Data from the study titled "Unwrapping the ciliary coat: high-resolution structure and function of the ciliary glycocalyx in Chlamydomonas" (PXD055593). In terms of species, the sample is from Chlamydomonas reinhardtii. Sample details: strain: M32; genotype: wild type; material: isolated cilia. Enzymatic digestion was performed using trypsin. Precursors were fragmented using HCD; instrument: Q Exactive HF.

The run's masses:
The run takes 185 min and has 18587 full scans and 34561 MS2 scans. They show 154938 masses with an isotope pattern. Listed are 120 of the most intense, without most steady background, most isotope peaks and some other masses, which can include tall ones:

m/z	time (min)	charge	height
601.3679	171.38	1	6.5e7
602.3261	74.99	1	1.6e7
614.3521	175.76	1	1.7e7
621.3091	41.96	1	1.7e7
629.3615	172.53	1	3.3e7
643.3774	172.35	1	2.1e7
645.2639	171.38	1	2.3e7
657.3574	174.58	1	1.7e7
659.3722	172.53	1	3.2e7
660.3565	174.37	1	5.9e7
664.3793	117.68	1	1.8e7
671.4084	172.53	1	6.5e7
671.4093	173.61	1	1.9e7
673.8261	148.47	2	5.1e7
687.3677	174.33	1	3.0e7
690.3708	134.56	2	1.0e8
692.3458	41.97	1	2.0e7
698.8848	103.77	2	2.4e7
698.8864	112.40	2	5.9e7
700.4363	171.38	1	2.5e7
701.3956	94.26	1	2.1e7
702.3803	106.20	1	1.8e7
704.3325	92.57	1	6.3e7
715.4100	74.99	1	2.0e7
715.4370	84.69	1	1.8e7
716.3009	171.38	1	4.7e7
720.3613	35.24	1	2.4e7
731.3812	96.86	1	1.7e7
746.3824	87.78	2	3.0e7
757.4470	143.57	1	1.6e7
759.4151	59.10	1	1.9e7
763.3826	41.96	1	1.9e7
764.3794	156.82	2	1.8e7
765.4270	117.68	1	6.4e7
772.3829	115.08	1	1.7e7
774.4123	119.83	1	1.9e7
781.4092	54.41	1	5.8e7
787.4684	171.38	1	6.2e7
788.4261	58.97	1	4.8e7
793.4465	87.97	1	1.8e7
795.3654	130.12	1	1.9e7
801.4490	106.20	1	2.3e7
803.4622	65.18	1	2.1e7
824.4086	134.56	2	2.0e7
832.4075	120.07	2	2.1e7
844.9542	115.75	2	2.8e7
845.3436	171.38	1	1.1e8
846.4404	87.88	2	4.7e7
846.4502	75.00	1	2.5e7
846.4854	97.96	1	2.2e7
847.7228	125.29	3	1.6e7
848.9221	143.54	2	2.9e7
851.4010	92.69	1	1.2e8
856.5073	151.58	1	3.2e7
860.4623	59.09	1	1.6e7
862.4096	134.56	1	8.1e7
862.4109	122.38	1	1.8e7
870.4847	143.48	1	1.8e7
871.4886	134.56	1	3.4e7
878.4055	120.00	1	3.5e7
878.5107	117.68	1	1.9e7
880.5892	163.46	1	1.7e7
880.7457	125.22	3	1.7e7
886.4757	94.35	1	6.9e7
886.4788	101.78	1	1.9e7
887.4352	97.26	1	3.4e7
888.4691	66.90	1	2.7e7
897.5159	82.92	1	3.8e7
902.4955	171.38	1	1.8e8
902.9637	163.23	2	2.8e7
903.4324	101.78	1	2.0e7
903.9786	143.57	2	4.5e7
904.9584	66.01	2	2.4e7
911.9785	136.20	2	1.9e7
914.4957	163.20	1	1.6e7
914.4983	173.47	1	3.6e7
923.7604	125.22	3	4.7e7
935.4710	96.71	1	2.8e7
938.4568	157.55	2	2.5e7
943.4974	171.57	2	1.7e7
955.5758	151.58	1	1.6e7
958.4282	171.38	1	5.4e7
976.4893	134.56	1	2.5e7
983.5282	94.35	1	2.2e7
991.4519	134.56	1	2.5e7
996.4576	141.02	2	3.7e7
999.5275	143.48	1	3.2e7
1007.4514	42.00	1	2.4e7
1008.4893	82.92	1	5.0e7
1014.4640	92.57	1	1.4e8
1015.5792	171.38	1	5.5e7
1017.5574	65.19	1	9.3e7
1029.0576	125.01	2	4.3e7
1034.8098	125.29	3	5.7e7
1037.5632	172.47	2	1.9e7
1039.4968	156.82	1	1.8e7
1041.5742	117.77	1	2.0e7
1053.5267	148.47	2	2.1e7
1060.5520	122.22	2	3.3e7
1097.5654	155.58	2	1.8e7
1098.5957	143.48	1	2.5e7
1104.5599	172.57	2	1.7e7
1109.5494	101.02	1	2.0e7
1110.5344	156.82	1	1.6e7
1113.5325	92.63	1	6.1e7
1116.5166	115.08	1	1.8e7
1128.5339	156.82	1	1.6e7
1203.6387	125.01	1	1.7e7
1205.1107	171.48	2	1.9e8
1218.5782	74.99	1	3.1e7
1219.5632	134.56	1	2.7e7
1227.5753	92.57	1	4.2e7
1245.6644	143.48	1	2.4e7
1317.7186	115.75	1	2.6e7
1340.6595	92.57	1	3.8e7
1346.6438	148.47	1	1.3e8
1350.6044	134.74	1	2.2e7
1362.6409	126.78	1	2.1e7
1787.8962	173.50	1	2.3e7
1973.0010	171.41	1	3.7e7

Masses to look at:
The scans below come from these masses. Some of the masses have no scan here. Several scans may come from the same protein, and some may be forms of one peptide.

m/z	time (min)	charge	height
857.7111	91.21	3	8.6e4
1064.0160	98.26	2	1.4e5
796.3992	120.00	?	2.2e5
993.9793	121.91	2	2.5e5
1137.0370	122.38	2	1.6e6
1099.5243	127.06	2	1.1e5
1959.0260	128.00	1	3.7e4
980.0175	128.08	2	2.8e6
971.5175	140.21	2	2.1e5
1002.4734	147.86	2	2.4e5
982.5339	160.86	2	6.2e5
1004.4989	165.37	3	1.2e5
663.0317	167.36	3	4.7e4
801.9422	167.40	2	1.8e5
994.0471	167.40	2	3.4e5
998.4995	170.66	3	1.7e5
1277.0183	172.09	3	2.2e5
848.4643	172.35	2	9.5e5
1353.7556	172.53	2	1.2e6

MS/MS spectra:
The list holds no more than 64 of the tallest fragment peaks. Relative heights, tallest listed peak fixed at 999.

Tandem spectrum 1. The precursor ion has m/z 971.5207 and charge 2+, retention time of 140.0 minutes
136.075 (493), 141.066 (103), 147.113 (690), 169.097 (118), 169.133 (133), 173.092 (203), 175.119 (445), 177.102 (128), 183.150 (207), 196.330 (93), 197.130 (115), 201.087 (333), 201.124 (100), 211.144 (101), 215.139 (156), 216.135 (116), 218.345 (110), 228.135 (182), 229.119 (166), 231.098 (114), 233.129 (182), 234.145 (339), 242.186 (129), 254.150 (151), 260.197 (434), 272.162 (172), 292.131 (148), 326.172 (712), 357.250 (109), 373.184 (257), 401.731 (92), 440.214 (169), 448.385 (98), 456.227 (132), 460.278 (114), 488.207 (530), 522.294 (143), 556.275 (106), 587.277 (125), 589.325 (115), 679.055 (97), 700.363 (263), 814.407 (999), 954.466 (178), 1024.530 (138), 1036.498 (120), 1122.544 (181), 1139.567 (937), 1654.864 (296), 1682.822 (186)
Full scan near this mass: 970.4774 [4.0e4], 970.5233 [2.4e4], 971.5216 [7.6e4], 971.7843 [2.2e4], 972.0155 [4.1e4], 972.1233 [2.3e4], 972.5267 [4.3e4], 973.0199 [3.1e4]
Peaks accounted for:
147.113: y1 +K
260.197: y2 +L
460.278: y4 +AE
589.325: y5 +E
373.184: b3 +RTD
488.207: b4 +D
587.277: b5 +V
700.363: b6 +I
814.407: b7 +N
456.227: b8^2 +P
1024.530: b9 +L
1139.567: b10 +D
1682.822: b15
242.186: y2-H2O
1122.544: b10-NH3
173.092: int. EA-CO
183.150: int. PL-CO
197.130: int. IT-H2O
201.087: int. EA
201.124: int. LD-CO
211.144: int. PL
215.139: int. IT
228.135: int. IN
229.119: int. LD
231.098: int. TE
326.172: int. PLD
440.214: int. NPLD
Rank 1: RTDDVINPLDITEAELK
Match confidence: almost certain, 99%
From: UspA domain-containing protein (CHLRE_03g211521v5, A0A2K3DZW6)

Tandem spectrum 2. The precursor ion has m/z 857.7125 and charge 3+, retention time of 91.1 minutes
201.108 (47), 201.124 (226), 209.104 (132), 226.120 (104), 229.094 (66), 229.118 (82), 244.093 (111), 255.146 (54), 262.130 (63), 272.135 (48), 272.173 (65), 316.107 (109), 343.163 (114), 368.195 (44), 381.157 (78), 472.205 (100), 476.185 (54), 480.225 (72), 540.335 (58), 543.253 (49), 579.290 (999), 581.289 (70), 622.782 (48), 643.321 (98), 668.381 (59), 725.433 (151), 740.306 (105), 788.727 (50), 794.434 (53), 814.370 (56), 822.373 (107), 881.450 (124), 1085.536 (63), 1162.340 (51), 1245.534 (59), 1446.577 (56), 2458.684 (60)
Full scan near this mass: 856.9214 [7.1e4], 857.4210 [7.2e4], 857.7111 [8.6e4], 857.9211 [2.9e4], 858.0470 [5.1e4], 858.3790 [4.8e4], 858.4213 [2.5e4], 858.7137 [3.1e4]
Peaks accounted for:
579.290: y5
822.373: y8 +GAD
480.225: y9^2 +H
622.782: y14^2
229.118: b2 +DI
343.163: b3 +N
472.205: b4 +E
740.306: b6 +MH
201.124: a2
209.104: int. HA
229.094: int. GGGG
244.093: int. NE
Rank 1: DINEMHAAATAAMGGGGGHGADPYGSR
Match confidence: highly likely, 90%
From: Protein kinase domain-containing protein (CHLRE_12g538300v5, A0A2K3D5B0)

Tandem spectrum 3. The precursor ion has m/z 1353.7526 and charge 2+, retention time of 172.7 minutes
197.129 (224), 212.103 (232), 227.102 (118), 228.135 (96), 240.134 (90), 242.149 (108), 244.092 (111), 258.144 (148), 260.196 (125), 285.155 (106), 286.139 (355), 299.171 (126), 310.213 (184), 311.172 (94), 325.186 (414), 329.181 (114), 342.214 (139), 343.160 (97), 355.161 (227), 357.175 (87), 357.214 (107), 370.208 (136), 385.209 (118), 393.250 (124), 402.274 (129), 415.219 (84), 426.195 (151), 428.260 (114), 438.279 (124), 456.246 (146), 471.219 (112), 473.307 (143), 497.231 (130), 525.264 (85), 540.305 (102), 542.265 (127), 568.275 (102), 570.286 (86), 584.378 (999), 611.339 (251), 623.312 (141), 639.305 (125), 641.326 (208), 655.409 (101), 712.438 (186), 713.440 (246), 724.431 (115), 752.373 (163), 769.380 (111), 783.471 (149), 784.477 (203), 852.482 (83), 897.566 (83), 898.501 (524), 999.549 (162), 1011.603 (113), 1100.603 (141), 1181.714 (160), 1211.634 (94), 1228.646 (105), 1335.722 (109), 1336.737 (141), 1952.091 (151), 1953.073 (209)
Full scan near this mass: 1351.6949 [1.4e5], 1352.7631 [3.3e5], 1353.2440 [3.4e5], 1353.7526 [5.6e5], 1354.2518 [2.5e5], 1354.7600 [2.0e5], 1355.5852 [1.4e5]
Peaks accounted for:
260.196: y2 +LK
402.274: y4 +AA
473.307: y5 +A
898.501: y9
999.549: y10 +T
1100.603: y11 +T
1228.646: y12 +Q
1952.091: y19
286.139: b3 +N[Deamidated]GI
385.209: b4 +V
456.246: b5 +A
641.326: b8 +AGG
1211.634: y12-NH3
623.312: b8-H2O
258.144: a3
357.214: a4
228.135: int. GGL
242.149: int. VAA
285.155: int. AAAA
299.171: int. VAAG
310.213: int. LPV
325.186: int. GGLP
355.161: int. PEQ
415.219: int. LTEA
540.305: int. PVLTE
568.275: int. PEQAAA
611.339: int. PVLTEA
Rank 1: N[Deamidated]GIVAAGGLPVLTEALQTTPEQAAAALK with an M+1 precursor
Match confidence: highly likely, 90%
From: Radial spike protein 8 (RSP8, Q27YU6)

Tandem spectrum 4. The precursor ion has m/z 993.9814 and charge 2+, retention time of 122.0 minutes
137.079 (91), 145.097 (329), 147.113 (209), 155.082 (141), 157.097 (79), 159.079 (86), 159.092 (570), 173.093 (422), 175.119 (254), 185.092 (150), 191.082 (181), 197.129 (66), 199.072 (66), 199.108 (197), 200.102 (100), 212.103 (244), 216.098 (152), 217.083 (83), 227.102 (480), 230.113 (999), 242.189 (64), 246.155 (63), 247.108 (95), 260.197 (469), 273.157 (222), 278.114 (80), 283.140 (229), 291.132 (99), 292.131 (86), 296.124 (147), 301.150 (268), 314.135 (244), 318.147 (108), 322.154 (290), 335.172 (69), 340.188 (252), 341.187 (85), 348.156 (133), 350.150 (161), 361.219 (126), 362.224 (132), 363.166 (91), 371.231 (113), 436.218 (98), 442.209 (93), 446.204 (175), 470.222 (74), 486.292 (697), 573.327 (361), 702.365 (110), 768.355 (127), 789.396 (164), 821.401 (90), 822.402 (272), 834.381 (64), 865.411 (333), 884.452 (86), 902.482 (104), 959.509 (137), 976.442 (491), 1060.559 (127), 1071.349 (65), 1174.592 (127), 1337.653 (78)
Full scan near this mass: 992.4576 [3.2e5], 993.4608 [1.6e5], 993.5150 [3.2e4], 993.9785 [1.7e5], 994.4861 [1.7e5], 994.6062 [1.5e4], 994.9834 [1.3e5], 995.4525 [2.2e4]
Peaks accounted for:
147.113: y1 +K
260.197: y2 +L
486.292: y4 +PE
573.327: y5 +S
702.365: y6 +E
789.396: y7 +S
902.482: y8 +L
959.509: y9 +G
1060.559: y10 +T
1174.592: y11 +N
1337.653: y12 +Y
173.093: b2 +TA
230.113: b3 +G
301.150: b4 +A
242.189: y2-H2O
371.231: y3-H2O
155.082: b2-H2O
212.103: b3-H2O
283.140: b4-H2O
446.204: b5-H2O
145.097: a2
273.157: a4
157.097: int. SP-CO
185.092: int. SP
199.072: int. SE-H2O
199.108: int. PE-CO
200.102: int. AGA
216.098: int. NT
217.083: int. SE
227.102: int. PE
278.114: int. YN
292.131: int. GAY
296.124: int. ESP-H2O
314.135: int. ESP
322.154: int. YW-CO
340.188: int. PEL
350.150: int. YW
363.166: int. AGAY
159.092: imm(W)
Rank 1: TAGAYWYNTGLSESPELK
Match confidence: almost certain, 99%
From: HECT-type E3 ubiquitin transferase (CHLRE_12g548100v5, A0A2K3D6D9)

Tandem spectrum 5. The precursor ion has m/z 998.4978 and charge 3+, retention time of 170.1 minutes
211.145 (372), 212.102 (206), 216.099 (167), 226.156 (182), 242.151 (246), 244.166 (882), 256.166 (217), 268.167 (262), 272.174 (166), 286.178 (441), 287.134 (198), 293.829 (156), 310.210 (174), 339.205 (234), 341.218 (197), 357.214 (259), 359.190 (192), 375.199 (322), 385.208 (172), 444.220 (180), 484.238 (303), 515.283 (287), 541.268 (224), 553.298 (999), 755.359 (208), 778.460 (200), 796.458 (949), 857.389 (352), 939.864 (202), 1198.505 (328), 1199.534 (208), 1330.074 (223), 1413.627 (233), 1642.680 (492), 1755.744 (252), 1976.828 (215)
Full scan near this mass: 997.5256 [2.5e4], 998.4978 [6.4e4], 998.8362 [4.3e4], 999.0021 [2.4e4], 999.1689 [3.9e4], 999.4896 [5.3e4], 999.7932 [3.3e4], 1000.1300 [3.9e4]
Peaks accounted for:
375.199: y3 +AER
857.389: y7
1198.505: y10 +PED
1413.627: y13 +GAS
1642.680: y16 +GGD
1755.744: y17 +L
286.178: b3 +TAL
357.214: b4 +A
287.134: y2-NH3
268.167: b3-H2O
339.205: b4-H2O
216.099: int. GAS
242.151: int. ALG
256.166: int. ALA
Rank 1: TALALGIAAVASQALGGDGASPEDVHMDAER
Match confidence: highly likely, 90%
From: Uncharacterized protein (CHLRE_09g387912v5, A0A2K3DDV8)

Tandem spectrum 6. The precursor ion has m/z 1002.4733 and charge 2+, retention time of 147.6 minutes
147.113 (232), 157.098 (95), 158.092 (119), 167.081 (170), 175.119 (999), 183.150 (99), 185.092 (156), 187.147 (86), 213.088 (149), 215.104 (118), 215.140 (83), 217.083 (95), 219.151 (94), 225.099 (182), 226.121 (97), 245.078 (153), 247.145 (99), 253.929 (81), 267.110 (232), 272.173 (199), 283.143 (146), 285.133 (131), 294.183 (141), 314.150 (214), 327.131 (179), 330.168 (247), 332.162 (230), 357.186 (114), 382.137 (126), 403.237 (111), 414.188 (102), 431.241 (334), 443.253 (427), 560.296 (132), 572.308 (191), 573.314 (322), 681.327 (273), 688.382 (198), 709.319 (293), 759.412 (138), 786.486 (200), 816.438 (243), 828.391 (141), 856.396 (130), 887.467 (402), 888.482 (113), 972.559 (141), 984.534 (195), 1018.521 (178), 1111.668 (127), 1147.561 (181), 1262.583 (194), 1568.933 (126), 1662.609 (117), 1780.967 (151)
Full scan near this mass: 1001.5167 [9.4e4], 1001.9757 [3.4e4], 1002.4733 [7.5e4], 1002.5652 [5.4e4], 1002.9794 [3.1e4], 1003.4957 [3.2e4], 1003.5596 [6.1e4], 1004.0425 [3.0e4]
Peaks accounted for:
175.119: y1 +R
688.382: y8
759.412: y9 +A
816.438: y10 +G
887.467: y11 +A
1018.521: y12 +M
1147.561: y13 +E
1262.583: y14 +D
681.327: y15^2 +V
856.396: b7
158.092: y1-NH3
283.143: a2
314.150: int. FPS-H2O
332.162: int. FPS
Rank 1: YFPSFVDEMAGAGAGAASVR with an M+1 precursor
Match confidence: highly likely, 90%
From: HECT-type E3 ubiquitin transferase (CHLRE_12g548100v5, A0A2K3D6D9)

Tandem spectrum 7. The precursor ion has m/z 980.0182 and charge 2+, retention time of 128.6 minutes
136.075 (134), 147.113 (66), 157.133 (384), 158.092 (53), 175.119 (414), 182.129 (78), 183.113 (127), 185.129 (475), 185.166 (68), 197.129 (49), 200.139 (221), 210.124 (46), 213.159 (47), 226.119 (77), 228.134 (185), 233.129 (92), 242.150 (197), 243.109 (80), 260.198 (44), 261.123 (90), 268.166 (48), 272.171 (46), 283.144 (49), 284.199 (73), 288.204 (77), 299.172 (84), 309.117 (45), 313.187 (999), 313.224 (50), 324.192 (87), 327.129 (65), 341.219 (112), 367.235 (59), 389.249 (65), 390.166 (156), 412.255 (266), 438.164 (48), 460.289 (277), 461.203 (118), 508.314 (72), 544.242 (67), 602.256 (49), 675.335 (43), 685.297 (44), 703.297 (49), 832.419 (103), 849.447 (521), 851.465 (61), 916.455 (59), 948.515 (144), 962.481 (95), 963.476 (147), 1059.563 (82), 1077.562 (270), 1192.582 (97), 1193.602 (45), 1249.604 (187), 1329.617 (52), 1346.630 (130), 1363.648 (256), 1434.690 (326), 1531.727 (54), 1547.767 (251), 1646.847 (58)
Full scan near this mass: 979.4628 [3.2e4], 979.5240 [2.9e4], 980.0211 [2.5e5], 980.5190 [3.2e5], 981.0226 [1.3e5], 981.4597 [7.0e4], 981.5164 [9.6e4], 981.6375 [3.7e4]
Peaks accounted for:
175.119: y1 +R
288.204: y2 +L
389.249: y3 +T
460.289: y4 +A
849.447: y7 +PYE
948.515: y8 +V
1077.562: y9 +E
1192.582: y10 +D
1249.604: y11 +G
1363.648: y12 +N
1434.690: y13 +A
1547.767: y14 +L
1646.847: y15 +V
185.129: b2 +AL
313.187: b3 +Q
412.255: b4 +V
158.092: y1-NH3
832.419: y7-NH3
1346.630: y12-NH3
508.314: b5-NH3
157.133: a2
185.166: int. VL-CO
197.129: int. VP
200.139: int. QV-CO
213.159: int. VL
228.134: int. QV
233.129: int. PY-CO
242.150: int. LQ
243.109: int. ANG
261.123: int. PY
284.199: int. VLA
299.172: int. LAN
341.219: int. LQV
390.166: int. PYE
461.203: int. PYEA
675.335: int. PYEATL
136.075: imm(Y)
Rank 1: ALQVLANGDEVPYEATLR
Match confidence: almost certain, 99%
From: Uncharacterized protein (CHLRE_04g216203v5, A0A2K3DTN6)

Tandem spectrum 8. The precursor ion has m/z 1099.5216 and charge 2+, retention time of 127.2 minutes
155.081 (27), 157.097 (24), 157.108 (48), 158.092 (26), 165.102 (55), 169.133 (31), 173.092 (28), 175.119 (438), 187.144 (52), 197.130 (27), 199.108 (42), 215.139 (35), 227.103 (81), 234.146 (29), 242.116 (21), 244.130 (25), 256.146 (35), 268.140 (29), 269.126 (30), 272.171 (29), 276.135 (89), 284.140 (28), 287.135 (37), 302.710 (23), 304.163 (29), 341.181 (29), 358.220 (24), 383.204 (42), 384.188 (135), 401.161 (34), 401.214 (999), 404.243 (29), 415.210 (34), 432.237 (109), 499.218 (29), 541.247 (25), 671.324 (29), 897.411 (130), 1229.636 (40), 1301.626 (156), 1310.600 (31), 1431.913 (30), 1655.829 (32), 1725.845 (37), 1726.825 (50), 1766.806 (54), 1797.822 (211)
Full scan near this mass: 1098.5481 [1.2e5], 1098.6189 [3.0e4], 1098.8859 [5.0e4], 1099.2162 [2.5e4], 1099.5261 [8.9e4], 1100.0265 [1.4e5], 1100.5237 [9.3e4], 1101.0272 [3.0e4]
Peaks accounted for:
175.119: y1 +R
304.163: y2 +E
401.214: y3 +P
897.411: y7
1766.806: y15
276.135: b2 +FQ
432.237: b3 +R
1301.626: b11
1797.822: b15
157.108: y1-H2O
158.092: y1-NH3
287.135: y2-NH3
383.204: y3-H2O
384.188: y3-NH3
499.218: y4-NH3
415.210: b3-NH3
404.243: a3
169.133: int. PV-CO
197.130: int. PV
199.108: int. PE-CO
227.103: int. PE
256.146: int. PW-CO
284.140: int. PW
Rank 1: FQRPWSSPVTDAFYDPER
Match confidence: highly likely, 90%
From: Uncharacterized protein (CHLRE_12g496100v5, A8JGP1)

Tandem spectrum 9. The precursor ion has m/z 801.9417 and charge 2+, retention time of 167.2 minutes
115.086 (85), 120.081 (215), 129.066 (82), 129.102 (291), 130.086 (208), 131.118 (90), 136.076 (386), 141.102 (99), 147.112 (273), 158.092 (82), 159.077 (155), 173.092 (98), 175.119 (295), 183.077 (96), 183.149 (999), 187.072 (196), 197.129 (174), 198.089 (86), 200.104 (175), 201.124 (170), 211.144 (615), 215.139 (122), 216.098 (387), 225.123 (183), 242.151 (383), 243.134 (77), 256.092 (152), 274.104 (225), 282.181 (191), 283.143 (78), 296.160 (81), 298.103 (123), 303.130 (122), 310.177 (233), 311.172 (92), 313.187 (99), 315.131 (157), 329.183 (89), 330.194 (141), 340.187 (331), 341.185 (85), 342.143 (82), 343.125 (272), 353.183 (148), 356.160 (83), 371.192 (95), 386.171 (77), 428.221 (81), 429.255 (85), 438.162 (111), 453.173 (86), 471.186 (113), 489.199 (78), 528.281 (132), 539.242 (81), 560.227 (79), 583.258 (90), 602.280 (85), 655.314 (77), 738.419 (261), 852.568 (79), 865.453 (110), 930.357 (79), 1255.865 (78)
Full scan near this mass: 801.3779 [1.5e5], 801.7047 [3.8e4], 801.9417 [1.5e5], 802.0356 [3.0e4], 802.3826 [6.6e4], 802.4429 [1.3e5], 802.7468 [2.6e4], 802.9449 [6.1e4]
Peaks accounted for:
147.112: y1 +K
310.177: y2 +Y
528.281: y4 +AF
738.419: y6 +PI
211.144: b2 +PL
340.187: b3 +E
865.453: b7
129.102: y1-H2O
130.086: y1-NH3
183.149: a2
282.181: int. PIA
353.183: int. ELQ-H2O
371.192: int. ELQ
120.081: imm(F)
136.076: imm(Y)
Rank 1: PLELQFHPIAFYK
Match confidence: almost certain, 99%
From: Flagellar associated protein (CHLRE_03g171900v5, A0A2K3DX53)

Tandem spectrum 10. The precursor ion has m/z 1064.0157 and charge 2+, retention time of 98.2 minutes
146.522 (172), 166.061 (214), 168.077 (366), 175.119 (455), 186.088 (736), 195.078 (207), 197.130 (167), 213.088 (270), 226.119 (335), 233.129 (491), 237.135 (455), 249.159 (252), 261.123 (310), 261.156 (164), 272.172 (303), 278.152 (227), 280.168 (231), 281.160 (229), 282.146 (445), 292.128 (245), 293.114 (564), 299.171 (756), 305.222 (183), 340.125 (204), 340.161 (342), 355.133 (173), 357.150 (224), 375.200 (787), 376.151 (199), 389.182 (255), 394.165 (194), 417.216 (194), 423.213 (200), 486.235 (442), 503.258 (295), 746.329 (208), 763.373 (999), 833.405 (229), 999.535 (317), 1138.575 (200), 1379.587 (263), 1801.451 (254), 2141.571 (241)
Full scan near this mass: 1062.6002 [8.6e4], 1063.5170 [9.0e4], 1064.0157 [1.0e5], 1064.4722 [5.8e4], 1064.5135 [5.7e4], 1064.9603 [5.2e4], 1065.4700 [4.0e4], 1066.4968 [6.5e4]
Peaks accounted for:
261.156: y2 +NK
375.200: y4 +GG
503.258: y5 +Q
763.373: y7 +PY
186.088: b2 +QG
299.171: b3 +L
486.235: y5-NH3
168.077: b2-H2O
281.160: b3-H2O
282.146: b3-NH3
357.150: int. QGGN
389.182: int. PYQ
Rank 1: QGLYETLQQTSNPYQGGNK with an M+1 precursor
Match confidence: more likely than not, 75%
Not ruled out: QGLYETLQQTSN[Deamidated]PYQGGNK (less likely, 5%); QGLYETLQ[Deamidated]QTSNPYQGGNK (less likely, 5%); something else (less likely, 15%)
From: Flagellar associated protein (CHLRE_03g145387v5, A0A2K3DV98)

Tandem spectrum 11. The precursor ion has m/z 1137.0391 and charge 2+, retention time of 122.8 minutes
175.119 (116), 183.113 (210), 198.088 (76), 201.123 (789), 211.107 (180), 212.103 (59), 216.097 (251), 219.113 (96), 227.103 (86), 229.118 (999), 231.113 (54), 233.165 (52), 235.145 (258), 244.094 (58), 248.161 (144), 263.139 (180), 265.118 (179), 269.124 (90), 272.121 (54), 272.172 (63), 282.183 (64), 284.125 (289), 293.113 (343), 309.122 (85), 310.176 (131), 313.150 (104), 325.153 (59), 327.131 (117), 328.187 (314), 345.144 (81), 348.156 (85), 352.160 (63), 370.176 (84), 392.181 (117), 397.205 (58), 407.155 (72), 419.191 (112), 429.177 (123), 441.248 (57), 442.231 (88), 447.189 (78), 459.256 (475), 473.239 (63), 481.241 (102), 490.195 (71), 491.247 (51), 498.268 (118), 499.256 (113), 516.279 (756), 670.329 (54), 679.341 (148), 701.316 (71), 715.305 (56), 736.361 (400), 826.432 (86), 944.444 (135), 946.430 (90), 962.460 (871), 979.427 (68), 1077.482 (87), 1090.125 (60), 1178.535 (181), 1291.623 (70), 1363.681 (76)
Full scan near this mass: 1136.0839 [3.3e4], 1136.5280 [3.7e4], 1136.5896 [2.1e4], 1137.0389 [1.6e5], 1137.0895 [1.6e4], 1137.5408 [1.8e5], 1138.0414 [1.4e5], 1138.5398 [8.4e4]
Peaks accounted for:
248.161: y2 +TK
459.256: y4 +PN
516.279: y5 +G
679.341: y6 +Y
736.361: y7 +G
962.460: y9 +PE
1077.482: y10 +D
1178.535: y11 +T
1291.623: y12 +I
229.118: b2 +EV
328.187: b3 +V
491.247: b4 +Y
441.248: y4-H2O
442.231: y4-NH3
498.268: y5-H2O
499.256: y5-NH3
944.444: y9-H2O
211.107: b2-H2O
310.176: b3-H2O
473.239: b4-H2O
201.123: a2
198.088: int. NT-H2O
212.103: int. PN
216.097: int. NT
227.103: int. PE
235.145: int. VY-CO
244.094: int. EN
263.139: int. VY
265.118: int. YE-CO
269.124: int. GPN
284.125: int. PEG
293.113: int. YE
313.150: int. PNT
392.181: int. VYE
407.155: int. YEN
447.189: int. PEGY
Rank 1: EVVYENTFITDPEGYGPNTK
Match confidence: almost certain, 99%
From: Mr19,000 outer arm dynein light chain (CHLRE_12g527750v5, O04355)

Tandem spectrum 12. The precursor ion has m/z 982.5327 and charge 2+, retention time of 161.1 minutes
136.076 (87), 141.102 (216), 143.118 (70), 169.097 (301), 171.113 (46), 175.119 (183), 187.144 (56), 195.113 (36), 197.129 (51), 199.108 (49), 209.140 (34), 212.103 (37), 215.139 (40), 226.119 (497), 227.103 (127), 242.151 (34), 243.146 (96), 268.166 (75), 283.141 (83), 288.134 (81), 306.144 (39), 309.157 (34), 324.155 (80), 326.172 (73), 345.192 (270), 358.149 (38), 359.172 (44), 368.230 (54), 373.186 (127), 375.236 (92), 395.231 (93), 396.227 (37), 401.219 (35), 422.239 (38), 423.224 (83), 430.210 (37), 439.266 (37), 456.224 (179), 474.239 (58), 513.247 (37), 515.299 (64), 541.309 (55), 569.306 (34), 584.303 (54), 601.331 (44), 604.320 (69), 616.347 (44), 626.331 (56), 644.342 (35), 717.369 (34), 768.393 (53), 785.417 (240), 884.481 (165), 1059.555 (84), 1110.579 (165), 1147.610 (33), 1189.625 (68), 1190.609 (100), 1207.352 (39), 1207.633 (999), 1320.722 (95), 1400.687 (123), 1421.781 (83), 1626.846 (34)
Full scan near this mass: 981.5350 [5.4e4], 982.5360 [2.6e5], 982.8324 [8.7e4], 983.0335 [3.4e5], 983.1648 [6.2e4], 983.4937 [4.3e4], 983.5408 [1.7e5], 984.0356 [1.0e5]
Peaks accounted for:
175.119: y1 +R
375.236: y3 +SL
601.331: y5 +PE
785.417: y7 +PS
884.481: y8 +V
1110.579: y10 +PE
1207.633: y11 +P
604.320: y11^2
1320.722: y12 +L
171.113: b2 +GL
268.166: b3 +P
396.227: b5 +AG
644.342: b7 +FT
584.303: y5-NH3
768.393: y7-NH3
1189.625: y11-H2O
1190.609: y11-NH3
626.331: b7-H2O
143.118: a2
368.230: a5
616.347: a7
141.102: int. PA-CO
169.097: int. PA
187.144: int. TL-CO
195.113: int. PP
197.129: int. VP
199.108: int. PE-CO
215.139: int. TL
226.119: int. PAG
227.103: int. PE
288.134: int. GFT-H2O
306.144: int. GFT
324.155: int. PPE
326.172: int. PEV
373.186: int. PAGF
423.224: int. PPEV
474.239: int. PAGFT
Rank 1: GLPAGFTLPPEVPSPESLR
Match confidence: almost certain, 99%
From: Uncharacterized protein (CHLRE_09g387912v5, A0A2K3DDV8)

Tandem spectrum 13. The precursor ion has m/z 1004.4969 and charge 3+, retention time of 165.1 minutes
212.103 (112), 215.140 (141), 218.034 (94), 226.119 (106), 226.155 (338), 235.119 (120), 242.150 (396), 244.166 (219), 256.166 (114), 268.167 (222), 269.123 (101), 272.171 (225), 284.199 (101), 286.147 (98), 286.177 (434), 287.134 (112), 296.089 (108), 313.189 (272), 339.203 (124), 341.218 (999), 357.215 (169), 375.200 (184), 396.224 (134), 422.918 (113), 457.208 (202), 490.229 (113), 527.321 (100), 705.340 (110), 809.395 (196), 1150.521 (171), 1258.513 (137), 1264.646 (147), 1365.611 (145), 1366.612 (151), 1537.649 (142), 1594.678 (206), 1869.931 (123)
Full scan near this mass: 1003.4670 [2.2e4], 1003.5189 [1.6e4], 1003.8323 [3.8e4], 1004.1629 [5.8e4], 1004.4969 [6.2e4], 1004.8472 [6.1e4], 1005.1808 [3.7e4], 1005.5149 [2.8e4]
Peaks accounted for:
375.200: y3 +AER
490.229: y4 +D
286.177: b3 +TAL
357.215: b4 +A
527.321: b6 +LG
287.134: y2-NH3
809.395: y7-CH4SO
1150.521: y10-CH4SO
1365.611: y13-CH4SO
1537.649: y15-CH4SO
1594.678: y16-CH4SO
268.167: b3-H2O
339.203: b4-H2O
242.150: int. ALG
256.166: int. ALA
284.199: int. LGI
313.189: int. QAL
1366.612: y13-CH4SO M+1
Rank 1: TALALGIAAVASQALGGDGASPEDVHM[Oxidation]DAER with an M+2 precursor
Match confidence: about even, 50%
Not ruled out: TALALGIAAVASQ[Deamidated]ALGGDGASPEDVHM[Oxidation]DAER with an M+1 precursor (less likely, 10%); something else (about even, 40%)
From: Uncharacterized protein (CHLRE_09g387912v5, A0A2K3DDV8), if the peptide is right

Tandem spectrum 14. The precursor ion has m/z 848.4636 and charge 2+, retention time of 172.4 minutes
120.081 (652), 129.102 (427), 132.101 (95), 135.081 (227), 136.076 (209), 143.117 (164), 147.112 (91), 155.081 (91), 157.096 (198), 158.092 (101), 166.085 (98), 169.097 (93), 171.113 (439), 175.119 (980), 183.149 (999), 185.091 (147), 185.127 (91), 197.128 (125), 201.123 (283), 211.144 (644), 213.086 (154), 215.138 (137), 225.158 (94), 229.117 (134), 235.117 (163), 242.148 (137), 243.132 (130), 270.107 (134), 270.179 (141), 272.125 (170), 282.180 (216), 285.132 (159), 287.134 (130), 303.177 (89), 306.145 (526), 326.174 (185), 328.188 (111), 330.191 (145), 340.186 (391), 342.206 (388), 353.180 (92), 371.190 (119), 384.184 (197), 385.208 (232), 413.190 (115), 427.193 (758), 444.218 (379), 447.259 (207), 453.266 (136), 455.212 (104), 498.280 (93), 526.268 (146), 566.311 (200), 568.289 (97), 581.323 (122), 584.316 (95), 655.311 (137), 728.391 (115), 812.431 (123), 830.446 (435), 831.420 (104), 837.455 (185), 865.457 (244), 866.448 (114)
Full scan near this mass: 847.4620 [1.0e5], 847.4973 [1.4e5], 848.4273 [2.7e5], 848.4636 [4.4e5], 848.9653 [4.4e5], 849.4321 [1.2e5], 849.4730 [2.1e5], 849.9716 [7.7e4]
Peaks accounted for:
166.085: y1 +F
447.259: y4 +PIA
584.316: y5 +H
171.113: b2 +LG
270.179: b3 +V
385.208: b4 +D
837.455: b8
143.117: a2
120.081: imm(F)
Rank 1: LGVDPLELQFHPIAF
Match confidence: more likely than not, 75%
Not ruled out: something else (less likely, 25%)
From: Flagellar associated protein (CHLRE_03g171900v5, A0A2K3DX53), if the peptide is right

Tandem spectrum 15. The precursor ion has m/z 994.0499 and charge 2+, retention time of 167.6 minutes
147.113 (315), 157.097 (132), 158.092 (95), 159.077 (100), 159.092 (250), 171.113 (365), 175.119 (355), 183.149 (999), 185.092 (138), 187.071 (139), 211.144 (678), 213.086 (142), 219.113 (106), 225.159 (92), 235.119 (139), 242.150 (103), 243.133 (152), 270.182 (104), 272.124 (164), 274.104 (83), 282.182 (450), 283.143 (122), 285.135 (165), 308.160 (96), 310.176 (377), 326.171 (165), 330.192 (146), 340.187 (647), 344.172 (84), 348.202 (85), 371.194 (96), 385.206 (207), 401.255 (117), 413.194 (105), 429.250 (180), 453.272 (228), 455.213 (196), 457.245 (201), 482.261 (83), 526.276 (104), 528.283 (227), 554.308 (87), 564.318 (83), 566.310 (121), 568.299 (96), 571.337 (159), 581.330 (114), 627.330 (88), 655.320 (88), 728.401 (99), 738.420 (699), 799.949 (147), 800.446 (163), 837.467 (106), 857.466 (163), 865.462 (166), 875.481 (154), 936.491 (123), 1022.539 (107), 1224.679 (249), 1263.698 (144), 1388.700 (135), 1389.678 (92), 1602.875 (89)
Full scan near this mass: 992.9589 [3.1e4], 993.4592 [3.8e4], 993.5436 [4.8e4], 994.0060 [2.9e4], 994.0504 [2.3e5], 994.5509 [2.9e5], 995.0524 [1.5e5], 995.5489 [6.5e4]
Against scan 9, the neutral mass is about 384.22 Da heavier. The two peak together, so the shorter may have broken off the longer in the ion source. The peaks in common include that scan's y1, y2, y4 and y6.
Peaks accounted for:
147.113: y1 +K
310.176: y2 +Y
457.245: y3 +F
528.283: y4 +A
738.420: y6 +PI
875.481: y7 +H
1022.539: y8 +F
1263.698: y10 +LQ
1602.875: y13 +PLE
171.113: b2 +LG
270.182: b3 +V
385.206: b4 +D
482.261: b5 +P
837.467: b8 +LEL
272.124: int. GVD
282.182: int. PIA
326.171: int. DPL
340.187: int. PLE
348.202: int. HPI
371.194: int. ELQ
413.194: int. QFH
429.250: int. PIAF
453.272: int. PLEL
455.213: int. DPLE
526.276: int. LQFH
581.330: int. PLELQ
728.401: int. PLELQF
Rank 1: LGVDPLELQFHPIAFYK
Match confidence: almost certain, 99%
From: Flagellar associated protein (CHLRE_03g171900v5, A0A2K3DX53)

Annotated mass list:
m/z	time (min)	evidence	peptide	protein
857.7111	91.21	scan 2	DINEMHAAATAAMGGGGGHGADPYGSR	Protein kinase domain-containing protein (A0A2K3D5B0)
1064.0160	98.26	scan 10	QGLYETLQQTSNPYQGGNK with an M+1 precursor (uncertain)	Flagellar associated protein (A0A2K3DV98)
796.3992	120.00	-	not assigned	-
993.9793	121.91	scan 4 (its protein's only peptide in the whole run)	TAGAYWYNTGLSESPELK	HECT-type E3 ubiquitin transferase (A0A2K3D6D9) (rests on one peptide)
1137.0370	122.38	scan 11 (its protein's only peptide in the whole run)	EVVYENTFITDPEGYGPNTK	Mr19,000 outer arm dynein light chain (O04355) (rests on one peptide)
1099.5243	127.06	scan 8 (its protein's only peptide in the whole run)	FQRPWSSPVTDAFYDPER	Uncharacterized protein (A8JGP1) (rests on one peptide)
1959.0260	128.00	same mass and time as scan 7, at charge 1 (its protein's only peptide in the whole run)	ALQVLANGDEVPYEATLR	Uncharacterized protein (A0A2K3DTN6) (rests on one peptide)
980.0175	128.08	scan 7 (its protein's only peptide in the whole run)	ALQVLANGDEVPYEATLR	Uncharacterized protein (A0A2K3DTN6) (rests on one peptide)
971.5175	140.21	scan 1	RTDDVINPLDITEAELK	UspA domain-containing protein (A0A2K3DZW6)
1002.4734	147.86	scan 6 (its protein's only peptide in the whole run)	YFPSFVDEMAGAGAGAASVR with an M+1 precursor	HECT-type E3 ubiquitin transferase (A0A2K3D6D9) (rests on one peptide)
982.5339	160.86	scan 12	GLPAGFTLPPEVPSPESLR	Uncharacterized protein (A0A2K3DDV8)
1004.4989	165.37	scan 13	TALALGIAAVASQALGGDGASPEDVHM[Oxidation]DAER with an M+2 precursor (only a guess)	Uncharacterized protein (A0A2K3DDV8), if the peptide is right
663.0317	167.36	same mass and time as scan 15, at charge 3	LGVDPLELQFHPIAFYK	Flagellar associated protein (A0A2K3DX53)
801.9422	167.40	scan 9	PLELQFHPIAFYK	Flagellar associated protein (A0A2K3DX53)
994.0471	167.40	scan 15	LGVDPLELQFHPIAFYK	Flagellar associated protein (A0A2K3DX53)
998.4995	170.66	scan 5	TALALGIAAVASQALGGDGASPEDVHMDAER	Uncharacterized protein (A0A2K3DDV8)
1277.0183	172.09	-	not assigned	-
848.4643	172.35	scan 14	LGVDPLELQFHPIAF (uncertain)	Flagellar associated protein (A0A2K3DX53), if the peptide is right
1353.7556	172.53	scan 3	N[Deamidated]GIVAAGGLPVLTEALQTTPEQAAAALK with an M+1 precursor	RSP8

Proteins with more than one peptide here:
- Scans 4 and 6: 2 peptides of HECT-type E3 ubiquitin transferase (CHLRE_12g548100v5, A0A2K3D6D9). These scans cover residues 353-372 and 444-461 of its 965 residues.
- Scans 5 and 12: 2 peptides of Uncharacterized protein (CHLRE_09g387912v5, A0A2K3DDV8). These scans cover residues 88-106 and 222-252 of its 1492 residues. Scan 13 may belong here too.
- Scans 9 and 15: 2 peptides of Flagellar associated protein (CHLRE_03g171900v5, A0A2K3DX53). These scans cover residues 68-84 of its 535 residues. Scan 14 may belong here too.